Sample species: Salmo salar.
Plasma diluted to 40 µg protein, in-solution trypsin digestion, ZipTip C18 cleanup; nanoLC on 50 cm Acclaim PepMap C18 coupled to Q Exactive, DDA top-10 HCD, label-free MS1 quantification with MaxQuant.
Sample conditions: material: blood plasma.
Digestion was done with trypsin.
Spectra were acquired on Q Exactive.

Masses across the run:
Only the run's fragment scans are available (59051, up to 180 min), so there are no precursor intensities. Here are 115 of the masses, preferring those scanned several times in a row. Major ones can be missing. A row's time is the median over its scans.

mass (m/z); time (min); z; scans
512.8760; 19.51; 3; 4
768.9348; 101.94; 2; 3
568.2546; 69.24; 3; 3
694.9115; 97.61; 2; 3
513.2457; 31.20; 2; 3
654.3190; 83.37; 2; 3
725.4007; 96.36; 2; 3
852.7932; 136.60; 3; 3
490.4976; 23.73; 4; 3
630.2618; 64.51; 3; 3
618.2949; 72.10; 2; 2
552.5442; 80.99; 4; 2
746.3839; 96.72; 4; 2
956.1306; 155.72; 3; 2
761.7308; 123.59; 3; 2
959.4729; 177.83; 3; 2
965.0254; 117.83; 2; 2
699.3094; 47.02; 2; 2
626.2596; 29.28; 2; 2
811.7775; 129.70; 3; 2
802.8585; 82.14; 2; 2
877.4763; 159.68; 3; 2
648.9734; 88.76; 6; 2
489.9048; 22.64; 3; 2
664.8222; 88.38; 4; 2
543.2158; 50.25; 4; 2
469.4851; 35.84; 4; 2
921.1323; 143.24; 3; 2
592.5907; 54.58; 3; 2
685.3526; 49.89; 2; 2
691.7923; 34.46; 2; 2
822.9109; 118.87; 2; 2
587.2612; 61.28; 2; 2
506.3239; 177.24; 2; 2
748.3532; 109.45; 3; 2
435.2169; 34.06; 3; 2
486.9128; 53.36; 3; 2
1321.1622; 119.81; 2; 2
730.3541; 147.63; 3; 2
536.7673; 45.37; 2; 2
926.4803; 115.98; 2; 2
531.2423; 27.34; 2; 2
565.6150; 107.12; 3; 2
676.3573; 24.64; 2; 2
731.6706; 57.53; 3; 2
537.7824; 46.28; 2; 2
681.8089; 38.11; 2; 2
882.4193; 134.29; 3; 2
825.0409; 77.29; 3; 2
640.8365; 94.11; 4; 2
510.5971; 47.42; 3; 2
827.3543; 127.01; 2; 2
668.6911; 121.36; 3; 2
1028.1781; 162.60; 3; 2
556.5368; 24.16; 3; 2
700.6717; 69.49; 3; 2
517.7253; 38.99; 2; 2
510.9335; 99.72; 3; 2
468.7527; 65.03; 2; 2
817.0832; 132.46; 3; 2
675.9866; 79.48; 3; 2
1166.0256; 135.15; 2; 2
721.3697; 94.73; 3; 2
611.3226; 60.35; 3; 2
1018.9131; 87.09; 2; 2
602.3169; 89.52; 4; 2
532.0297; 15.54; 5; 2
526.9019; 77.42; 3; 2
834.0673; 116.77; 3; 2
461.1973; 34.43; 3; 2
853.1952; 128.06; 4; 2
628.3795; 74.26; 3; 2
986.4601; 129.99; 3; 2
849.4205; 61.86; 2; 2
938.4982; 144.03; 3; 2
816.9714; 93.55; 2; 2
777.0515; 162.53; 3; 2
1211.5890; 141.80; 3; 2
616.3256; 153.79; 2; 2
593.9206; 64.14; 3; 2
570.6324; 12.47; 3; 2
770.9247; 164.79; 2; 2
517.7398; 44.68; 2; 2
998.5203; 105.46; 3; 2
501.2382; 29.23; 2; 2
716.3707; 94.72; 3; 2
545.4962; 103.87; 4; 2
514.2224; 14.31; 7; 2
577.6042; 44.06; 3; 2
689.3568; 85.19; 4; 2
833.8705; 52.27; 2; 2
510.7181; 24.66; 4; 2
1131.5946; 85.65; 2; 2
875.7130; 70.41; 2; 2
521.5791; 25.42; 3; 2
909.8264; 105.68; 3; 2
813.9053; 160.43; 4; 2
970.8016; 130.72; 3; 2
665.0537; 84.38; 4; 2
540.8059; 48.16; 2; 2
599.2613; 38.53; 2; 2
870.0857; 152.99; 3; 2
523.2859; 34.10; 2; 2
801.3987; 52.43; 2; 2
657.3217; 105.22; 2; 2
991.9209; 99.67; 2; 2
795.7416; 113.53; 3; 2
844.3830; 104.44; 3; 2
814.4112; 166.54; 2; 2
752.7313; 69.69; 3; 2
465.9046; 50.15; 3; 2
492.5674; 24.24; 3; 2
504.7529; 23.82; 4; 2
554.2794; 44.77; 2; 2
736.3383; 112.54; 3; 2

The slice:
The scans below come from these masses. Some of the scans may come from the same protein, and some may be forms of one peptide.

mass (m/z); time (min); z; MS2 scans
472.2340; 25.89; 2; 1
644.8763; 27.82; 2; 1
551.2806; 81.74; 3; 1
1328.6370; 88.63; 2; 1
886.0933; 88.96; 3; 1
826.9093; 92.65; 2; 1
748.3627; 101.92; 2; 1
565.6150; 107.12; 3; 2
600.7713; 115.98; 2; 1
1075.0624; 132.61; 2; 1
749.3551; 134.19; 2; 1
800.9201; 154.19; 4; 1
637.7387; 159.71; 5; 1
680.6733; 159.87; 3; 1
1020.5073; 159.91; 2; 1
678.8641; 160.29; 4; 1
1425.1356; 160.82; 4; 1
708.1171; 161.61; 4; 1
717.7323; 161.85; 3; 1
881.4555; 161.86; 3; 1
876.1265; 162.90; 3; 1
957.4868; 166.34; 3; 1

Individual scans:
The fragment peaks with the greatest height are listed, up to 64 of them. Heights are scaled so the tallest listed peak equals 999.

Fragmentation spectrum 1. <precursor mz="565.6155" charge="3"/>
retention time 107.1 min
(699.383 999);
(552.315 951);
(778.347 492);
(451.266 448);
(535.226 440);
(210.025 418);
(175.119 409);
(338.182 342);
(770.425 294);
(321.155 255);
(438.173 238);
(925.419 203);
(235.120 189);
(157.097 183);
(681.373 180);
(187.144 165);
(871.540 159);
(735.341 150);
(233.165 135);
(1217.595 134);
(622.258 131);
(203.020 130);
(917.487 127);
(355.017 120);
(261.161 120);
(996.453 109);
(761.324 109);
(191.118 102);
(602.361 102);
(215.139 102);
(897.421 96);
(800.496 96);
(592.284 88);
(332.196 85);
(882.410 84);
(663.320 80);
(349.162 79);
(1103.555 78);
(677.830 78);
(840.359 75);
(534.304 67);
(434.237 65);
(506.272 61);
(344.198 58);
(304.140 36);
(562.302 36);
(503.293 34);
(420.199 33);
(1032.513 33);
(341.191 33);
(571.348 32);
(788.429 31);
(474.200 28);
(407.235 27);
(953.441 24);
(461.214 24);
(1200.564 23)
Fragment assignments: 175.119 [y_1]; 338.182 [y_2]; 451.266 [y_3]; 552.315 [y_4]; 699.383 [y_5]; 770.425 [y_6]; 917.487 [y_7]; 1032.513 [y_8]; 1103.555 [y_9]; 1217.595 [y_10]; 677.830 [y_11++]; 157.097 [b_1]; 592.284 [b_5]; 663.320 [b_6]; 778.347 [b_7]; 925.419 [b_8]; 996.453 [b_9]; 321.155 [y_2-NH3]; 434.237 [y_3-NH3]; 534.304 [y_4-H2O]; 681.373 [y_5-H2O]; 341.191 [y_5-H2O++]; 1200.564 [y_10-NH3]; 761.324 [b_7-NH3]; 897.421 [a_8]; 187.144 [int. TL-CO]; 215.139 [int. TL]; 235.120 [int. PH]; 349.162 [int. PHN]; 420.199 [int. PHNA]; 438.173 [int. HNAD]; 535.226 [int. PHNAD]
First choice: [Carbamyl]-LSPHNADFAFTLYR, high

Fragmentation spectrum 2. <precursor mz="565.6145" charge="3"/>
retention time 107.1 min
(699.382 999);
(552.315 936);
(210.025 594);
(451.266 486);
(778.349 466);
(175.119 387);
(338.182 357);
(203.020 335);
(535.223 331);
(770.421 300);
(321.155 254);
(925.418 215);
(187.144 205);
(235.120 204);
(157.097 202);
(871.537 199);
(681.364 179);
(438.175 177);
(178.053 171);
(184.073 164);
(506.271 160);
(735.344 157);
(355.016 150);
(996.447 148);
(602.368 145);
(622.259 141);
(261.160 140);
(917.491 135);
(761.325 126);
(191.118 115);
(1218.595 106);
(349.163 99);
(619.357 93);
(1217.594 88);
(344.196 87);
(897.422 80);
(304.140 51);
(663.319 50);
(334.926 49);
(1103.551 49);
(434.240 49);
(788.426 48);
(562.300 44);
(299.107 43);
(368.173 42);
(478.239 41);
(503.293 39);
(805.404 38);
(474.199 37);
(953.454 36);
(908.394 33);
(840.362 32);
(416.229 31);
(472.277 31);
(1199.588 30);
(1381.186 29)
The same precursor as scan 1 and at about the same time. Shared peaks include that scan's y_2, y_3, y_4, y_5, y_6, y_7, y_9 and y_10.
Fragment assignments: 175.119 [y_1]; 338.182 [y_2]; 451.266 [y_3]; 552.315 [y_4]; 699.382 [y_5]; 770.421 [y_6]; 917.491 [y_7]; 1103.551 [y_9]; 1217.594 [y_10]; 157.097 [b_1]; 478.239 [b_4]; 663.319 [b_6]; 778.349 [b_7]; 925.418 [b_8]; 996.447 [b_9]; 321.155 [y_2-NH3]; 434.240 [y_3-NH3]; 1199.588 [y_10-H2O]; 761.325 [b_7-NH3]; 908.394 [b_8-NH3]; 897.422 [a_8]; 235.120 [int. PH]; 349.163 [int. PHN]; 438.175 [int. HNAD]; 535.223 [int. PHNAD]; 1218.595 [y_10 13C]
First choice: [Carbamyl]-LSPHNADFAFTLYR, high

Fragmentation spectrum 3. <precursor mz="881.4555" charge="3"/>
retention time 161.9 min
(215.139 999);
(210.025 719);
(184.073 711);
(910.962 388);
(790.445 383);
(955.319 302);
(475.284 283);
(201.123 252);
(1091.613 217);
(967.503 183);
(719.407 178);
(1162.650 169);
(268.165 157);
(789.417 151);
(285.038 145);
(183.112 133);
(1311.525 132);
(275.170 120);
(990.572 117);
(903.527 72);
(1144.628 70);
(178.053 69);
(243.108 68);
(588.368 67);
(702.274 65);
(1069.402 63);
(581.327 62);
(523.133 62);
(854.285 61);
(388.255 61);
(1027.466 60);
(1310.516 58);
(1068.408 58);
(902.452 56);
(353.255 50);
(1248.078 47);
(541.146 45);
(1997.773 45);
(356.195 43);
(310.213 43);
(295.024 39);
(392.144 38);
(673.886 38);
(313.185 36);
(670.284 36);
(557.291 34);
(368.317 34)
Fragment assignments: 275.170 [y_3]; 388.255 [y_4]; 475.284 [y_5]; 588.368 [y_6]; 719.407 [y_7]; 790.445 [y_8]; 903.527 [y_9]; 990.572 [y_10]; 1091.613 [y_11]; 1162.650 [y_12]; 201.123 [y_2-NH3]; 1144.628 [y_12-H2O]; 702.274 [b_6-NH3]; 268.165 [int. PLG]
First choice: TENM[Oxidation]NIFFSPLGIATSLAMLSLGAK, high

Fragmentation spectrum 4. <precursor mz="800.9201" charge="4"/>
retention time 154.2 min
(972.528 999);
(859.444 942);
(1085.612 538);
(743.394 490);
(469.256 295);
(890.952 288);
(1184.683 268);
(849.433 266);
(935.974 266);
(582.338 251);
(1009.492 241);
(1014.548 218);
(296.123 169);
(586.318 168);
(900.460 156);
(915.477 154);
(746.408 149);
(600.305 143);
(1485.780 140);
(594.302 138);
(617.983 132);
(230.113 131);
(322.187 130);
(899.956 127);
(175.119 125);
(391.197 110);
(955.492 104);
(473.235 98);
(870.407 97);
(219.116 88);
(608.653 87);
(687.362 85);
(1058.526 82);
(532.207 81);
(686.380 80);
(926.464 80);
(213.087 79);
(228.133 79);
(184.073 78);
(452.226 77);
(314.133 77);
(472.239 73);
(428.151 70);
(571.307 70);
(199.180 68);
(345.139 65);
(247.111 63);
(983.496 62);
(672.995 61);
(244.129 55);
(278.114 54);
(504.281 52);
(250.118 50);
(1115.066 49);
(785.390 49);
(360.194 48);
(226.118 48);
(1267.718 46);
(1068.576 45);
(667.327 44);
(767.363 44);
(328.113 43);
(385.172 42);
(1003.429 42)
Fragment assignments: 175.119 [y_1]; 322.187 [y_2]; 469.256 [y_3]; 582.338 [y_4]; 859.444 [y_6]; 972.528 [y_7]; 1085.612 [y_8]; 1184.683 [y_9]; 230.113 [b_2]; 345.139 [b_3]; 473.235 [b_4]; 586.318 [b_5]; 687.362 [b_6]; 915.477 [b_8]; 1014.548 [b_9]; 1485.780 [b_13]; 743.394 [b_13++]; 849.433 [b_15++]; 899.956 [b_16++]; 600.305 [b_16+++]; 672.995 [b_18+++]; 1058.526 [b_19++]; 1115.066 [b_20++]; 452.226 [y_3-NH3]; 1068.576 [y_8-NH3]; 1267.718 [y_10-CH4SO]; 213.087 [b_2-NH3]; 328.113 [b_3-NH3]; 890.952 [b_16-H2O++]; 926.464 [b_17-H2O++]; 219.116 [int. M[Oxidation]V-CO]; 228.133 [int. IN]; 244.129 [int. DK]; 247.111 [int. M[Oxidation]V]; 250.118 [int. NY-CO]; 278.114 [int. NY]; 296.123 [int. PDT-H2O]; 314.133 [int. PDT]; 360.194 [int. M[Oxidation]VL]; 385.172 [int. PDTA]; 391.197 [int. INY]; 472.239 [int. KDLD]; 504.281 [int. LINY]; 532.207 [int. PDTAM[Oxidation]]; 900.460 [b_16++ 13C]
First choice: TQDKITDIVKDLDPDTAM[Oxidation]VLINYIFFR, very high

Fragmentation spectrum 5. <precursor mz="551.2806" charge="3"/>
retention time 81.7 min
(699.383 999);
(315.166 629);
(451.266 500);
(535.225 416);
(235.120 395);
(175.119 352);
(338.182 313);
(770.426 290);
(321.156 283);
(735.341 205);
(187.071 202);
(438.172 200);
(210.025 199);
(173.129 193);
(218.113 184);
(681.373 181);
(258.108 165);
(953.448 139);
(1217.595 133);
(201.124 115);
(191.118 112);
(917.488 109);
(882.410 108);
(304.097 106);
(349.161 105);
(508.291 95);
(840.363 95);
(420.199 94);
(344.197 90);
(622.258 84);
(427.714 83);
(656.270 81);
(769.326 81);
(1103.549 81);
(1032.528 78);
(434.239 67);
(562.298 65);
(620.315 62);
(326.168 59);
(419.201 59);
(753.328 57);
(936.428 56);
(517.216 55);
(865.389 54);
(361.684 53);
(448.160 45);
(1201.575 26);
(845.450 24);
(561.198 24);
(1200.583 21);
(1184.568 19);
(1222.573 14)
Relative to scan 2, the neutral mass is about 43.00 Da lighter. Recurring here: that scan's y_1, y_2, y_3, y_5, y_6, y_7, y_9 and y_10. Shifted by that mass: that scan's b_6 to 620.315, b_7 to 735.341, b_8 to 882.410, b_9 to 953.448.
Fragment assignments: 175.119 [y_1]; 338.182 [y_2]; 451.266 [y_3]; 699.383 [y_5]; 770.426 [y_6]; 917.488 [y_7]; 1103.549 [y_9]; 1217.595 [y_10]; 201.124 [b_2]; 620.315 [b_6]; 735.341 [b_7]; 882.410 [b_8]; 953.448 [b_9]; 1201.575 [b_11]; 321.156 [y_2-NH3]; 434.239 [y_3-NH3]; 681.373 [y_5-H2O]; 865.389 [b_8-NH3]; 936.428 [b_9-NH3]; 173.129 [a_2]; 187.071 [int. AD]; 235.120 [int. PH]; 349.161 [int. PHN]; 420.199 [int. PHNA]; 438.172 [int. HNAD]; 535.225 [int. PHNAD]
First choice: LSPHNADFAFTLYR, very high

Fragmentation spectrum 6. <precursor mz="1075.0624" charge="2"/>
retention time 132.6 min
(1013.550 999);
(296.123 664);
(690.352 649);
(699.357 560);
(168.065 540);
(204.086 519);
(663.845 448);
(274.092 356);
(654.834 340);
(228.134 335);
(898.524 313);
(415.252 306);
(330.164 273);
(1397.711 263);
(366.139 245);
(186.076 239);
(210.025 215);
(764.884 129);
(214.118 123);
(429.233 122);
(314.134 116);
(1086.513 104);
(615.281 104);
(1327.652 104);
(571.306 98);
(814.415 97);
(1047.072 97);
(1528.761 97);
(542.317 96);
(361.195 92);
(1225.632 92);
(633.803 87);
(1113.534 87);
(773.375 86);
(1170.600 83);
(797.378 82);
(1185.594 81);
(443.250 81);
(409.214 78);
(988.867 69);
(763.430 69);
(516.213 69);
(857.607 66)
Fragment assignments: 296.123 [y_2]; 409.214 [y_3]; 330.164 [b_3]; 443.250 [b_4]; 542.317 [b_5]; 898.524 [b_8]; 1013.550 [b_9]; 1225.632 [b_11]; 663.845 [b_12++]; 1397.711 [b_13]; 699.357 [b_13++]; 1528.761 [b_14]; 764.884 [b_14++]; 814.415 [b_15++]; 654.834 [b_12-H2O++]; 690.352 [b_13-H2O++]; 415.252 [a_4]; 228.134 [int. IN]; 314.134 [int. PDT]; 429.233 [int. TDIV]; 516.213 [int. PDTAM]; 615.281 [int. PDTAMV]
First choice: ITDIVKDLDPDTAMVLINY, very high

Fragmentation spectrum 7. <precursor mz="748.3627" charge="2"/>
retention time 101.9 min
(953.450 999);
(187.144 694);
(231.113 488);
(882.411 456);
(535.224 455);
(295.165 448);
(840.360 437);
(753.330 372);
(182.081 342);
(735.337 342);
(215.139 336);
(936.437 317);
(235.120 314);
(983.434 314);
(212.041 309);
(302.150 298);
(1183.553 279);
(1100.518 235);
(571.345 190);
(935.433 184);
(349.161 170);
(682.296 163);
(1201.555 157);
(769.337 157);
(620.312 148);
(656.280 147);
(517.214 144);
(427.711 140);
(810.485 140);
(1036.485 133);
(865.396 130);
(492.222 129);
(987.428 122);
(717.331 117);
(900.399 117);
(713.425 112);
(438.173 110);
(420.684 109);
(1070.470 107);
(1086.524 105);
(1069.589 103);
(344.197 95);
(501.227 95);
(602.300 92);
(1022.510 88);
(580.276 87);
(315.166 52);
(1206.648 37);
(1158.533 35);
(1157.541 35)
Against scan 5, the neutral mass is about 156.11 Da lighter. Recurring here: that scan's b_6, b_7, b_8, b_9 and b_11. Shifted by that mass: that scan's y_3 to 295.165 (y_2 here).
Fragment assignments: 182.081 [y_1]; 295.165 [y_2]; 620.312 [b_6]; 735.337 [b_7]; 882.411 [b_8]; 953.450 [b_9]; 1100.518 [b_10]; 1201.555 [b_11]; 602.300 [b_6-H2O]; 302.150 [b_6-NH3++]; 717.331 [b_7-H2O]; 865.396 [b_8-NH3]; 935.433 [b_9-H2O]; 936.437 [b_9-NH3]; 1183.553 [b_11-H2O]; 187.144 [int. TL-CO]; 215.139 [int. TL]; 235.120 [int. PH]; 349.161 [int. PHN]; 438.173 [int. HNAD]; 535.224 [int. PHNAD]; 682.296 [int. PHNADF]
First choice: LSPHNADFAFTLY, very high

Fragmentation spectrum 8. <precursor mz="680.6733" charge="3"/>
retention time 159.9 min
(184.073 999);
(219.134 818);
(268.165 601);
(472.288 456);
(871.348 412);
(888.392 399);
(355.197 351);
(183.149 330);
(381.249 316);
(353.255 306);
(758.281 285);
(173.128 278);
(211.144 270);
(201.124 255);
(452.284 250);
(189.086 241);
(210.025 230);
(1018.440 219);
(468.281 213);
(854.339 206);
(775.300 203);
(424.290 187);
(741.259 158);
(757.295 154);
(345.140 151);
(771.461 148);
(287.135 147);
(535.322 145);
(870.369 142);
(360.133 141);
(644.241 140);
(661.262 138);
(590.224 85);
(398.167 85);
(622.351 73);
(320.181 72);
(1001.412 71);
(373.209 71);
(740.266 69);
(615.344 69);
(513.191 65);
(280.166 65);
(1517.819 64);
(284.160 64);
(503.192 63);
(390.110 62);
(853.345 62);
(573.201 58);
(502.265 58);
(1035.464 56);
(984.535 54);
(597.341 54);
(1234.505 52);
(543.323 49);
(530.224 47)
Fragment assignments: 219.134 [y_2]; 320.181 [y_3]; 771.461 [y_8]; 287.135 [b_3]; 530.224 [b_5]; 661.262 [b_6]; 775.300 [b_7]; 888.392 [b_8]; 1035.464 [b_9]; 201.124 [y_2-H2O]; 373.209 [y_4-H2O]; 398.167 [b_4-H2O]; 513.191 [b_5-NH3]; 644.241 [b_6-NH3]; 757.295 [b_7-H2O]; 758.281 [b_7-NH3]; 268.165 [int. PLG]; 345.140 [int. NTE]; 355.197 [int. SPLG]; 360.133 [int. NMN]; 381.249 [int. PLGI]; 452.284 [int. PLGIA]
First choice: ANTENMNIFFSPLGIATSL, very high

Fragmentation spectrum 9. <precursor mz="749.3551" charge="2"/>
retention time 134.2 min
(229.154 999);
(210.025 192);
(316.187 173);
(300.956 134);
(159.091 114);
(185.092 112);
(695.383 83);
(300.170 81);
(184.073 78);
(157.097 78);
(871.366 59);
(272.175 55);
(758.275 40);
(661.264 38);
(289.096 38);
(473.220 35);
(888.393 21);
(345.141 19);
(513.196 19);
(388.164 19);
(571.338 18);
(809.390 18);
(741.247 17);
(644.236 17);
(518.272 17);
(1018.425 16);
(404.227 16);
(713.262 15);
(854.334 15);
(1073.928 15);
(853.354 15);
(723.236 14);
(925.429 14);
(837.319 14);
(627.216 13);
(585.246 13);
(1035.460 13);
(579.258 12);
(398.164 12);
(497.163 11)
Relative to scan 8, this peptide measures about 542.30 Da lighter. Recurring here: scan 8's b_6, b_8 and b_9. Shifted by that mass: scan 8's y_8 to 229.154 (y_2 here).
Fragment assignments: 229.154 [y_2]; 316.187 [y_3]; 661.264 [b_6]; 888.393 [b_8]; 1035.460 [b_9]; 513.196 [b_5-NH3]; 644.236 [b_6-NH3]; 758.275 [b_7-NH3]; 871.366 [b_8-NH3]; 1018.425 [b_9-NH3]; 157.097 [int. SP-CO]; 185.092 [int. SP]; 345.141 [int. NTE]; 473.220 [int. NMNI]
First choice: ANTENMNIFFSPL, high

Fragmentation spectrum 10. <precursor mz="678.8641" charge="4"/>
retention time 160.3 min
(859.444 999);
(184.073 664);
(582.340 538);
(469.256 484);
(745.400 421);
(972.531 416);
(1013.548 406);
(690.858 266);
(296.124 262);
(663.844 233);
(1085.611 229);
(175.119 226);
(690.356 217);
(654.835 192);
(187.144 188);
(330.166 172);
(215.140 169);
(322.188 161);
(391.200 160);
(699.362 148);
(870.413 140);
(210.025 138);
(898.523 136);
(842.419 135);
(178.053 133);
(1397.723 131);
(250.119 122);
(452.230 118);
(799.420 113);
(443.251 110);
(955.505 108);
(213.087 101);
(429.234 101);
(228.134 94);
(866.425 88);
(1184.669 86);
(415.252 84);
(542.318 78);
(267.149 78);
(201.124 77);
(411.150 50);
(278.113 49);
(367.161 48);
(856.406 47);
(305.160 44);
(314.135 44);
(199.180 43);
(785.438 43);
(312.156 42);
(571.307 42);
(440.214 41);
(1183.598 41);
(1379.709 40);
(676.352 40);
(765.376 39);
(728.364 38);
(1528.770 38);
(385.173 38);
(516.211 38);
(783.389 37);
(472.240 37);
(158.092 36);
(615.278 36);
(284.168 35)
Against scan 6, the neutral mass is about 563.32 Da heavier. Recurring here: scan 6's b_4, b_5, b_8, b_9, b_12++, b_13, b_13++ and b_14. Shifted by that mass: scan 6's y_2 to 859.444 (y_6 here), y_3 to 972.531 (y_7 here).
Fragment assignments: 175.119 [y_1]; 322.188 [y_2]; 469.256 [y_3]; 582.340 [y_4]; 745.400 [y_5]; 859.444 [y_6]; 972.531 [y_7]; 1085.611 [y_8]; 1184.669 [y_9]; 215.140 [b_2]; 330.166 [b_3]; 443.251 [b_4]; 542.318 [b_5]; 785.438 [b_7]; 898.523 [b_8]; 1013.548 [b_9]; 663.844 [b_12++]; 1397.723 [b_13]; 699.362 [b_13++]; 1528.770 [b_14]; 158.092 [y_1-NH3]; 305.160 [y_2-NH3]; 452.230 [y_3-NH3]; 842.419 [y_6-NH3]; 955.505 [y_7-NH3]; 312.156 [b_3-H2O]; 654.835 [b_12-H2O++]; 1379.709 [b_13-H2O]; 690.356 [b_13-H2O++]; 187.144 [a_2]; 415.252 [a_4]; 213.087 [int. DP]; 228.134 [int. IN]; 250.119 [int. NY-CO]; 278.113 [int. NY]; 296.124 [int. PDT-H2O]; 314.135 [int. PDT]; 385.173 [int. PDTA]; 391.200 [int. INY]; 429.234 [int. TDIV]; 472.240 [int. KDLD]; 516.211 [int. PDTAM]; 615.278 [int. PDTAMV]; 690.858 [b_13-H2O++ 13C]
First choice: ITDIVKDLDPDTAMVLINYIFFR, very high

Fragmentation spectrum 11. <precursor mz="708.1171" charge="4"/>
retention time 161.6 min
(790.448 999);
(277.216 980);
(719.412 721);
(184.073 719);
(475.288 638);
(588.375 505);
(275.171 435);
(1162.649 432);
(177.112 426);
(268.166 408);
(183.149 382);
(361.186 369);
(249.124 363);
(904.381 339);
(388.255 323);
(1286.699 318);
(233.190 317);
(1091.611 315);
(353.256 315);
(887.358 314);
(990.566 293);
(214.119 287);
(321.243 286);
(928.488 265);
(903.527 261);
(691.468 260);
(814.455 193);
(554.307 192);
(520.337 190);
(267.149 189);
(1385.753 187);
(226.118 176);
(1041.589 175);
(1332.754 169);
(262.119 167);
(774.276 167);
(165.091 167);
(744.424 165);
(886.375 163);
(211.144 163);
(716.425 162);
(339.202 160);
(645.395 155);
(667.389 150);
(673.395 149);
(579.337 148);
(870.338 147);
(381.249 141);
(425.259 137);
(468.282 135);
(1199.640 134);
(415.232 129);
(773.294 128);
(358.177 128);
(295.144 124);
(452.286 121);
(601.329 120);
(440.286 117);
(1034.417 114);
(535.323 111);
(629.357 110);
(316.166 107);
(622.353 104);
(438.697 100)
Fragment assignments: 275.171 [y_3]; 388.255 [y_4]; 475.288 [y_5]; 588.375 [y_6]; 719.412 [y_7]; 790.448 [y_8]; 903.527 [y_9]; 990.566 [y_10]; 1091.611 [y_11]; 1162.649 [y_12]; 1332.754 [y_14]; 904.381 [b_8]; 773.294 [b_7-H2O]; 774.276 [b_7-NH3]; 886.375 [b_8-H2O]; 887.358 [b_8-NH3]; 1034.417 [b_9-NH3]; 268.166 [int. PLG]; 316.166 [int. LAM]; 381.249 [int. PLGI]; 452.286 [int. PLGIA]
First choice: ANTENM[Oxidation]NIFFSPLGIATSLAMLSLGAK isolated at M+2, high

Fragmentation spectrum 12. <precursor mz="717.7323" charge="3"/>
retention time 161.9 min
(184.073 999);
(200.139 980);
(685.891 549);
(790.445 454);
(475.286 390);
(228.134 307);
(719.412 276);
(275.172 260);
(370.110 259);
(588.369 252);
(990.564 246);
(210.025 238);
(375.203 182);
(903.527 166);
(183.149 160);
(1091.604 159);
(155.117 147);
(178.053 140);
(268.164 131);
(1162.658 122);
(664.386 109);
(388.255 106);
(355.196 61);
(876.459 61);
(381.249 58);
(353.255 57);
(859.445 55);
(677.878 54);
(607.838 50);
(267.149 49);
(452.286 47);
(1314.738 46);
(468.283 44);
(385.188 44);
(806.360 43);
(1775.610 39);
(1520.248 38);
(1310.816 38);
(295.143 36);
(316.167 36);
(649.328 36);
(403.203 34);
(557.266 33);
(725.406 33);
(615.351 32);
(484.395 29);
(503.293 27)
Compared with scan 3, this peptide measures about 491.17 Da lighter. Recurring here: scan 3's y_5, y_6, y_7, y_8, y_9, y_10, y_11 and y_12.
Fragment assignments: 275.172 [y_3]; 388.255 [y_4]; 475.286 [y_5]; 588.369 [y_6]; 719.412 [y_7]; 790.445 [y_8]; 903.527 [y_9]; 990.564 [y_10]; 1091.604 [y_11]; 1162.658 [y_12]; 228.134 [b_2]; 375.203 [b_3]; 876.459 [b_8]; 1314.738 [y_14-H2O]; 859.445 [b_8-NH3]; 200.139 [a_2]; 267.149 [int. FF-CO]; 268.164 [int. PLG]; 295.143 [int. FF]; 316.167 [int. LAM]; 355.196 [int. SPLG]; 381.249 [int. PLGI]; 403.203 [int. SLAM]; 452.286 [int. PLGIA]
First choice: NIFFSPLGIATSLAMLSLGAK, very high

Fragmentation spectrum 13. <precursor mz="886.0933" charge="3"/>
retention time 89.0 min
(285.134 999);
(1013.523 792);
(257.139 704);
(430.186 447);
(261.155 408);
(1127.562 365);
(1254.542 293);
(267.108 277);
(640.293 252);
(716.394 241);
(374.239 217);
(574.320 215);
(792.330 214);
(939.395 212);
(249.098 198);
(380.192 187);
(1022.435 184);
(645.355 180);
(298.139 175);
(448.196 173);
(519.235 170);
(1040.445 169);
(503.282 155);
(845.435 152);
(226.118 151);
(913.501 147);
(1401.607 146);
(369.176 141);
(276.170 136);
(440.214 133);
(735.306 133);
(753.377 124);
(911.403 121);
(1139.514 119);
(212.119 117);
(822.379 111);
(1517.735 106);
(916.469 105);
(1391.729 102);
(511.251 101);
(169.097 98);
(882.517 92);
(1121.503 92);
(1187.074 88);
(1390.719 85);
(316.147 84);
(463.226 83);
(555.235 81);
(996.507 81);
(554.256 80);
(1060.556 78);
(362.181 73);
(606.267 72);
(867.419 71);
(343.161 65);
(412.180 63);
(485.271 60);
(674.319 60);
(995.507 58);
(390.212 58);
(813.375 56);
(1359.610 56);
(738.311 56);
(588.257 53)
Fragment assignments: 261.155 [y_2]; 374.239 [y_3]; 503.282 [y_4]; 574.320 [y_5]; 645.355 [y_6]; 716.394 [y_7]; 845.435 [y_8]; 916.469 [y_9]; 1013.523 [y_10]; 1127.562 [y_11]; 285.134 [b_2]; 448.196 [b_3]; 519.235 [b_4]; 606.267 [b_5]; 735.306 [b_6]; 792.330 [b_7]; 939.395 [b_8]; 1040.445 [b_9]; 1139.514 [b_10]; 1254.542 [b_11]; 1401.607 [b_12]; 822.379 [b_14++]; 485.271 [y_4-H2O]; 995.507 [y_10-H2O]; 430.186 [b_3-H2O]; 588.257 [b_5-H2O]; 1022.435 [b_9-H2O]; 1121.503 [b_10-H2O]; 813.375 [b_14-H2O++]; 257.139 [a_2]; 911.403 [a_8]; 169.097 [int. PA]; 276.170 [int. FK]; 298.139 [int. PAE]; 316.147 [int. TVD]; 343.161 [int. AEAA]; 369.176 [int. PAEA]; 390.212 [int. FKN]; 412.180 [int. NPAE]; 440.214 [int. PAEAA]; 511.251 [int. PAEAAA]
First choice: HFYASEGFTVDFKNPAEAAAEINK, very high

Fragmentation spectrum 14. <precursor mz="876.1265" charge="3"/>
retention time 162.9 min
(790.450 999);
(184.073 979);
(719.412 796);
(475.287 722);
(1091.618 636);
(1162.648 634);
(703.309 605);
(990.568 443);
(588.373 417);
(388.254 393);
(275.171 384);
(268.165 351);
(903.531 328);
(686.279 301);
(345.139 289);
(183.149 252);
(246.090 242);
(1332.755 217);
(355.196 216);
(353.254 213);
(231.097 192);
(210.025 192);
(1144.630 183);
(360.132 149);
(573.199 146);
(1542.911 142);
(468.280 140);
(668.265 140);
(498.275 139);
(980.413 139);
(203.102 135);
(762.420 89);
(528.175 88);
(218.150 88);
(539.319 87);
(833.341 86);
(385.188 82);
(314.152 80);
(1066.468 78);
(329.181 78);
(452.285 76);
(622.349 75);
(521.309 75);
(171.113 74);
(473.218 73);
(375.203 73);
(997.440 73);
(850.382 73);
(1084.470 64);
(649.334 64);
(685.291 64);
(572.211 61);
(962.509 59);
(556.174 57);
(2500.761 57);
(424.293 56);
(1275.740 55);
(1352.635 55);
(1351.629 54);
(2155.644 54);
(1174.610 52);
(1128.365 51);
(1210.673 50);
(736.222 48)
Compared with scan 3, the neutral mass is about 15.99 Da lighter. Recurring here: scan 3's y_5, y_6, y_7, y_8, y_9, y_10, y_11 and y_12.
Fragment assignments: 218.150 [y_2]; 275.171 [y_3]; 388.254 [y_4]; 475.287 [y_5]; 588.373 [y_6]; 719.412 [y_7]; 790.450 [y_8]; 903.531 [y_9]; 990.568 [y_10]; 1091.618 [y_11]; 1162.648 [y_12]; 1275.740 [y_13]; 1332.755 [y_14]; 1542.911 [y_16]; 231.097 [b_2]; 345.139 [b_3]; 703.309 [b_6]; 850.382 [b_7]; 997.440 [b_8]; 1084.470 [b_9]; 1351.629 [b_12]; 1144.630 [y_12-H2O]; 572.211 [b_5-H2O]; 573.199 [b_5-NH3]; 685.291 [b_6-H2O]; 686.279 [b_6-NH3]; 833.341 [b_7-NH3]; 980.413 [b_8-NH3]; 1066.468 [b_9-H2O]; 203.102 [a_2]; 171.113 [int. LG]; 246.090 [int. NM]; 268.165 [int. PLG]; 329.181 [int. SLGA]; 355.196 [int. SPLG]; 360.132 [int. NMN]; 375.203 [int. NIF]; 452.285 [int. PLGIA]; 473.218 [int. NMNI]; 1352.635 [b_12 13C]
First choice: TENMNIFFSPLGIATSLAMLSLGAK, very high

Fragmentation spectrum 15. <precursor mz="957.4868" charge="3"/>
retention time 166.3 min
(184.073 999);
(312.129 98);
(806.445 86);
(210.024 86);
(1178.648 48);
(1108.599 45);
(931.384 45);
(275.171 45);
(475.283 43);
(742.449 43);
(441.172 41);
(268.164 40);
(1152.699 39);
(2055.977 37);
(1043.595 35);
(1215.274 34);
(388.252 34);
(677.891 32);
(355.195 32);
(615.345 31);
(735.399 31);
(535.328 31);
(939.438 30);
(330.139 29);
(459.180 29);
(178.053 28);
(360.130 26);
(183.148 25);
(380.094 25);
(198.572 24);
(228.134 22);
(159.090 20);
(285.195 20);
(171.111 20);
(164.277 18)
Fragment assignments: 275.171 [y_3]; 388.252 [y_4]; 475.283 [y_5]; 735.399 [y_7]; 806.445 [y_8]; 1178.648 [y_12]; 330.139 [b_3]; 459.180 [b_4]; 931.384 [b_8]; 1043.595 [y_11-CH4SO]; 312.129 [b_3-H2O]; 441.172 [b_4-H2O]; 268.164 [int. PLG]; 355.195 [int. SPLG]; 360.130 [int. NMN]
First choice: [Carbamyl]-ANTENMNIFFSPLGIATSLAM[Oxidation]LSLGAK, low

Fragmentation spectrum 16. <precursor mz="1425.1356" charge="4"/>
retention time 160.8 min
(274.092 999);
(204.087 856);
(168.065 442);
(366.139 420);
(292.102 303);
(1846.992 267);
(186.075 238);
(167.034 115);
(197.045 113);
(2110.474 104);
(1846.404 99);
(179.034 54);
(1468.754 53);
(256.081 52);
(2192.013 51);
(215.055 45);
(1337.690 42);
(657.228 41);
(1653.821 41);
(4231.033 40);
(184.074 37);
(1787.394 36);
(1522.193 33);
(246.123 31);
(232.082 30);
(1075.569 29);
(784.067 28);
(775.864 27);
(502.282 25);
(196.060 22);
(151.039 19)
Fragment assignments: none made
First choice: no reliable match

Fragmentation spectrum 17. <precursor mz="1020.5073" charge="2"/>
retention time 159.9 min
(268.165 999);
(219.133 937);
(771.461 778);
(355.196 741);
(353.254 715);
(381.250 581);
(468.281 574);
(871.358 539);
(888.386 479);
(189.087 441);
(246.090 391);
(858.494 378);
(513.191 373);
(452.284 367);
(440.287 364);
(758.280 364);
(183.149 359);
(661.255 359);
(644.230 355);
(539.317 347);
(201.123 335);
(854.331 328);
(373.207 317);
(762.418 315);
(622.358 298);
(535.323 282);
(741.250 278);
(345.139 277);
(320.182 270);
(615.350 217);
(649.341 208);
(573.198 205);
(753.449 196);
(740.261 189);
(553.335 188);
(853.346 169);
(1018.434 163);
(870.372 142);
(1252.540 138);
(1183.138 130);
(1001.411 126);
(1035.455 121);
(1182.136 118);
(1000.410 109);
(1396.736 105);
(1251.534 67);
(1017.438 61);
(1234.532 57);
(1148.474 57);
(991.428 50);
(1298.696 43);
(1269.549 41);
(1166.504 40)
Same neutral mass as scan 8, in a different charge state and at about the same time. The peaks in common include that scan's b_6, b_8, b_9, y_2, y_3 and y_8.
Fragment assignments: 219.133 [y_2]; 320.182 [y_3]; 771.461 [y_8]; 858.494 [y_9]; 661.255 [b_6]; 888.386 [b_8]; 1035.455 [b_9]; 1269.549 [b_11]; 201.123 [y_2-H2O]; 373.207 [y_4-H2O]; 753.449 [y_8-H2O]; 513.191 [b_5-NH3]; 644.230 [b_6-NH3]; 758.280 [b_7-NH3]; 870.372 [b_8-H2O]; 871.358 [b_8-NH3]; 1017.438 [b_9-H2O]; 1018.434 [b_9-NH3]; 1251.534 [b_11-H2O]; 1252.540 [b_11-NH3]; 268.165 [int. PLG]; 345.139 [int. NTE]; 355.196 [int. SPLG]; 381.250 [int. PLGI]; 452.284 [int. PLGIA]; 553.335 [int. PLGIAT]
First choice: ANTENMNIFFSPLGIATSL, high

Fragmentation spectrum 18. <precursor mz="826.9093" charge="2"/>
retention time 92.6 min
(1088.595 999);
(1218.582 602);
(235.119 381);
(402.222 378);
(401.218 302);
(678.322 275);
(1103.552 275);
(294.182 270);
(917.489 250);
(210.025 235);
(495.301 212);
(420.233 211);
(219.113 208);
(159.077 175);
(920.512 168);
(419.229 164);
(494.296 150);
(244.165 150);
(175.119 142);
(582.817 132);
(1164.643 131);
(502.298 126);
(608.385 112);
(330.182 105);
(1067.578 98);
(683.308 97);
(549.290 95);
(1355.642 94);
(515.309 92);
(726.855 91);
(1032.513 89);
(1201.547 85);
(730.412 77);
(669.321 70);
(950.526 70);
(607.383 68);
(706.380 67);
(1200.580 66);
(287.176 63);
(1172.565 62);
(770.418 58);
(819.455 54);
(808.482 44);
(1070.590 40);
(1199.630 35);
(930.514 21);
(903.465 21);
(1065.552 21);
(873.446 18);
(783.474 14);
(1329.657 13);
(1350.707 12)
Against scan 5, this peptide measures about 0.98 Da heavier. The peaks in common include that scan's y_1, y_6, y_7 and y_9. Moved by the same mass: that scan's y_10 to 1218.582.
Fragment assignments: 175.119 [y_1]; 770.418 [y_6]; 917.489 [y_7]; 1032.513 [y_8]; 1103.552 [y_9]; 1218.582 [y_10]; 1355.642 [y_11]; 678.322 [y_11++]; 726.855 [y_12++]; 1200.580 [y_10-H2O]; 1201.547 [y_10-NH3]; 669.321 [y_11-H2O++]
First choice: LSPHN[Deamidated]ADFAFTLYR, very high

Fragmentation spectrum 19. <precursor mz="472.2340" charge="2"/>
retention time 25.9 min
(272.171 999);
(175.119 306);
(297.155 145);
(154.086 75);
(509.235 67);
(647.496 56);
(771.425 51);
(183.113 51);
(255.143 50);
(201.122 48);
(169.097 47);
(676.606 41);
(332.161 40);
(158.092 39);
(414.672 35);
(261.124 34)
Fragment assignments: 175.119 [y_1]; 272.171 [y_2]; 261.124 [b_2]; 332.161 [b_3]; 158.092 [y_1-NH3]; 255.143 [y_2-NH3]; 169.097 [int. PA]; 297.155 [int. PAQ]; 509.235 [int. PAQPD]
First choice: YPAQPDPR, high

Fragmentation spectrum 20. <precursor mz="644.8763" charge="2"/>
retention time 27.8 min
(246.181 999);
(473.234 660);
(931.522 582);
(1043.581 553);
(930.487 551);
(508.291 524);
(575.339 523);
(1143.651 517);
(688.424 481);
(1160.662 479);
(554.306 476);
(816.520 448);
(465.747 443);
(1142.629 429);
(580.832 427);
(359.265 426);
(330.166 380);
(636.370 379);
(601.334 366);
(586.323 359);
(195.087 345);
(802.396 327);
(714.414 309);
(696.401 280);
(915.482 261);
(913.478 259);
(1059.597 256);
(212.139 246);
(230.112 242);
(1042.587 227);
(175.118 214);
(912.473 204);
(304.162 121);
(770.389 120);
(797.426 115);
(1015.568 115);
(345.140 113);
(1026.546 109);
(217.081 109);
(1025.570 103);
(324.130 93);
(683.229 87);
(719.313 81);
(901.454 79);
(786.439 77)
Fragment assignments: 246.181 [y_2]; 359.265 [y_3]; 575.339 [y_5]; 688.424 [y_6]; 816.520 [y_7]; 1059.597 [y_9]; 1160.662 [y_10]; 580.832 [y_10++]; 473.234 [b_4]; 601.334 [b_5]; 714.414 [b_6]; 930.487 [b_8]; 465.747 [b_8++]; 1043.581 [b_9]; 1142.629 [b_10]; 1042.587 [y_9-NH3]; 212.139 [b_2-H2O]; 696.401 [b_6-H2O]; 912.473 [b_8-H2O]; 1025.570 [b_9-H2O]; 1026.546 [b_9-NH3]; 636.370 [p-NH3++]; 217.081 [int. TD]; 230.112 [int. TQ]; 330.166 [int. ITD]; 345.140 [int. TQD]
First choice: KTQDKITDIVK, very high

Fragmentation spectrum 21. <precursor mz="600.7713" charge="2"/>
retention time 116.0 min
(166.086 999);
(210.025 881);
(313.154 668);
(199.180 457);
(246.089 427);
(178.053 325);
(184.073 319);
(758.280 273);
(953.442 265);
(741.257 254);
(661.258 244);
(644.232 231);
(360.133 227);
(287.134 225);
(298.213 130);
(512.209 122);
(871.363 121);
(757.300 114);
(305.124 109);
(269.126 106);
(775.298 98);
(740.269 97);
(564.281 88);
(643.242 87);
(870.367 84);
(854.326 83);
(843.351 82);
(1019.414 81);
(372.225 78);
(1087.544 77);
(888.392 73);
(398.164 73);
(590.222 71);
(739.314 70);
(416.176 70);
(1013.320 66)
Relative to scan 8, this peptide measures about 839.47 Da lighter. The peaks in common include that scan's b_3, b_6, b_7 and b_8.
Fragment assignments: 166.086 [y_1]; 313.154 [y_2]; 287.134 [b_3]; 416.176 [b_4]; 661.258 [b_6]; 775.298 [b_7]; 888.392 [b_8]; 269.126 [b_3-H2O]; 398.164 [b_4-H2O]; 512.209 [b_5-H2O]; 643.242 [b_6-H2O]; 644.232 [b_6-NH3]; 757.300 [b_7-H2O]; 758.280 [b_7-NH3]; 870.367 [b_8-H2O]; 871.363 [b_8-NH3]; 246.089 [int. NM]; 360.133 [int. NMN]
First choice: ANTENMNIFF, very high

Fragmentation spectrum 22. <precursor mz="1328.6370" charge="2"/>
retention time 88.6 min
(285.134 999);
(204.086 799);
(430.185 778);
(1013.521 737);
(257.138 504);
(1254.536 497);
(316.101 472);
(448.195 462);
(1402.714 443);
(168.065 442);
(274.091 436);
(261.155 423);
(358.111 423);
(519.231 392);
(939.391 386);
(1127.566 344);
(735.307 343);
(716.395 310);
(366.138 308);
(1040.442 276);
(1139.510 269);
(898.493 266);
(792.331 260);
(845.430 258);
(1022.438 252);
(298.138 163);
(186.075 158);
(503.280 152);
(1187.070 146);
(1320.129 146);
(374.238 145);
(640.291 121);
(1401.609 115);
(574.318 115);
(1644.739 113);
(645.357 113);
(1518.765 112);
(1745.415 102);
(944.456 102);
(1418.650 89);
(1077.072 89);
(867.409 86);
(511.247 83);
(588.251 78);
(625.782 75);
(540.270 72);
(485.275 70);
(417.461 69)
The same neutral mass as scan 13, in a different charge state and at about the same time. Shared peaks include that scan's y_3, y_4, y_5, y_6, y_7, y_8, y_10 and y_11.
Fragment assignments: 261.155 [y_2]; 374.238 [y_3]; 503.280 [y_4]; 574.318 [y_5]; 645.357 [y_6]; 716.395 [y_7]; 845.430 [y_8]; 1013.521 [y_10]; 1127.566 [y_11]; 1402.714 [y_13]; 285.134 [b_2]; 448.195 [b_3]; 519.231 [b_4]; 735.307 [b_6]; 792.331 [b_7]; 939.391 [b_8]; 1040.442 [b_9]; 1139.510 [b_10]; 1254.536 [b_11]; 1401.609 [b_12]; 485.275 [y_4-H2O]; 430.185 [b_3-H2O]; 588.251 [b_5-H2O]; 1022.438 [b_9-H2O]; 257.138 [a_2]; 1320.129 [p-NH3++]; 298.138 [int. PAE]; 511.247 [int. PAEAAA]
First choice: HFYASEGFTVDFKNPAEAAAEINK, very high

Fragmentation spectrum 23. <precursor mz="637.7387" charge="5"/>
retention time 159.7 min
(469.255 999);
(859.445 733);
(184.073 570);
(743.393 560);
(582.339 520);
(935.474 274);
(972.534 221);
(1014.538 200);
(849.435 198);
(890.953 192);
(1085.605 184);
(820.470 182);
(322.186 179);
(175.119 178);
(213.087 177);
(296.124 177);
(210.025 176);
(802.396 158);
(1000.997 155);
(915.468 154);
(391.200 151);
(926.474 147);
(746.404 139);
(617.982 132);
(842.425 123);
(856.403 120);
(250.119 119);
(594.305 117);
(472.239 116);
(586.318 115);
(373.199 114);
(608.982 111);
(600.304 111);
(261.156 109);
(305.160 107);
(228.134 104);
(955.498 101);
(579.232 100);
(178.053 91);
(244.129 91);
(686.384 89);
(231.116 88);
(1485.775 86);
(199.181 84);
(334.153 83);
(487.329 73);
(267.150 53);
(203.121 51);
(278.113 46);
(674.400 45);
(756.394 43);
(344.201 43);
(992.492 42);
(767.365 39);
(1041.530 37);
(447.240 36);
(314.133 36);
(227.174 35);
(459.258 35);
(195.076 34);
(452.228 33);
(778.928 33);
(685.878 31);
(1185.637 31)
Compared with scan 4, the neutral mass is about 15.99 Da lighter. Shared peaks include that scan's b_16+++, y_1, y_2, y_3, y_4, y_6, y_7 and y_8.
Fragment assignments: 175.119 [y_1]; 322.186 [y_2]; 469.255 [y_3]; 582.339 [y_4]; 373.199 [y_5++]; 859.445 [y_6]; 972.534 [y_7]; 1085.605 [y_8]; 586.318 [b_5]; 802.396 [b_7]; 915.468 [b_8]; 1014.538 [b_9]; 685.878 [b_12++]; 1485.775 [b_13]; 743.393 [b_13++]; 849.435 [b_15++]; 600.304 [b_16+++]; 935.474 [b_17++]; 1000.997 [b_18++]; 305.160 [y_2-NH3]; 452.228 [y_3-NH3]; 842.425 [y_6-NH3]; 955.498 [y_7-NH3]; 213.087 [b_2-NH3]; 890.953 [b_16-H2O++]; 926.474 [b_17-H2O++]; 992.492 [b_18-NH3++]; 1041.530 [b_19-H2O++]; 199.181 [int. LI-CO]; 203.121 [int. MV-CO]; 227.174 [int. LI]; 228.134 [int. IN]; 231.116 [int. MV]; 244.129 [int. DK]; 250.119 [int. NY-CO]; 278.113 [int. NY]; 296.124 [int. PDT-H2O]; 314.133 [int. PDT]; 344.201 [int. MVL]; 391.200 [int. INY]; 472.239 [int. KDLD]
First choice: TQDKITDIVKDLDPDTAMVLINYIFFR, very high

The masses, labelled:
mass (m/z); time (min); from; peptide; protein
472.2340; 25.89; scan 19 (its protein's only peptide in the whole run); YPAQPDPR; Collagen alpha-1(XVIII) chain isoform X1 (A0ABM3D8C5) (rests on one peptide)
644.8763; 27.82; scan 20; KTQDKITDIVK; Alpha-1-antitrypsin homolog (A0A1S3SAE4)
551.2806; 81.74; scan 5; LSPHNADFAFTLYR; Alpha-1-antitrypsin homolog (A0A1S3SAE4)
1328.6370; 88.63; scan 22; HFYASEGFTVDFKNPAEAAAEINK; Alpha-1-antitrypsin homolog (A0A1S3SAE4)
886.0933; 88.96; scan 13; HFYASEGFTVDFKNPAEAAAEINK; Alpha-1-antitrypsin homolog (A0A1S3SAE4)
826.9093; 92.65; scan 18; LSPHN[Deamidated]ADFAFTLYR; Alpha-1-antitrypsin homolog (A0A1S3SAE4)
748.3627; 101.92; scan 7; LSPHNADFAFTLY; Alpha-1-antitrypsin homolog (A0A1S3SAE4)
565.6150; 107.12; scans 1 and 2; [Carbamyl]-LSPHNADFAFTLYR; Alpha-1-antitrypsin homolog (A0A1S3SAE4)
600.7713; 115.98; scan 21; ANTENMNIFF; Alpha-1-antitrypsin homolog (A0A1S3SAE4)
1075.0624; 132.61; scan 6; ITDIVKDLDPDTAMVLINY; Alpha-1-antitrypsin homolog (A0A1S3SAE4)
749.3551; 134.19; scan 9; ANTENMNIFFSPL; Alpha-1-antitrypsin homolog (A0A1S3SAE4)
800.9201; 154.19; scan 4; TQDKITDIVKDLDPDTAM[Oxidation]VLINYIFFR; Alpha-1-antitrypsin homolog (A0A1S3SAE4)
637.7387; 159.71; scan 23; TQDKITDIVKDLDPDTAMVLINYIFFR; Alpha-1-antitrypsin homolog (A0A1S3SAE4)
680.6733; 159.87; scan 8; ANTENMNIFFSPLGIATSL; Alpha-1-antitrypsin homolog (A0A1S3SAE4)
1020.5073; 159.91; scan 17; ANTENMNIFFSPLGIATSL; Alpha-1-antitrypsin homolog (A0A1S3SAE4)
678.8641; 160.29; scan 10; ITDIVKDLDPDTAMVLINYIFFR; Alpha-1-antitrypsin homolog (A0A1S3SAE4)
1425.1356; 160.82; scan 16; unknown; -
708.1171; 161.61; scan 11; ANTENM[Oxidation]NIFFSPLGIATSLAMLSLGAK isolated at M+2; Alpha-1-antitrypsin homolog (A0A1S3SAE4)
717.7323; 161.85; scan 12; NIFFSPLGIATSLAMLSLGAK; Alpha-1-antitrypsin homolog (A0A1S3SAE4)
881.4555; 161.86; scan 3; TENM[Oxidation]NIFFSPLGIATSLAMLSLGAK; Alpha-1-antitrypsin homolog (A0A1S3SAE4)
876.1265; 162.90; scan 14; TENMNIFFSPLGIATSLAMLSLGAK; Alpha-1-antitrypsin homolog (A0A1S3SAE4)
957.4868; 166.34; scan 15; [Carbamyl]-ANTENMNIFFSPLGIATSLAM[Oxidation]LSLGAK (only a guess); Alpha-1-antitrypsin homolog (A0A1S3SAE4), if the peptide is right

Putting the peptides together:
- Scans 1, 2, 3, 4, 5, 6, 7, 8, 9, 10, 11, 12, 13, 14, 17, 18, 20, 21, 22 and 23: 13 peptides of Alpha-1-antitrypsin homolog (LOC106608112, A0A1S3SAE4). These scans cover residues 59-72, 77-103, 168-191 and 196-223 of its 426 residues. Scan 15 may belong here too.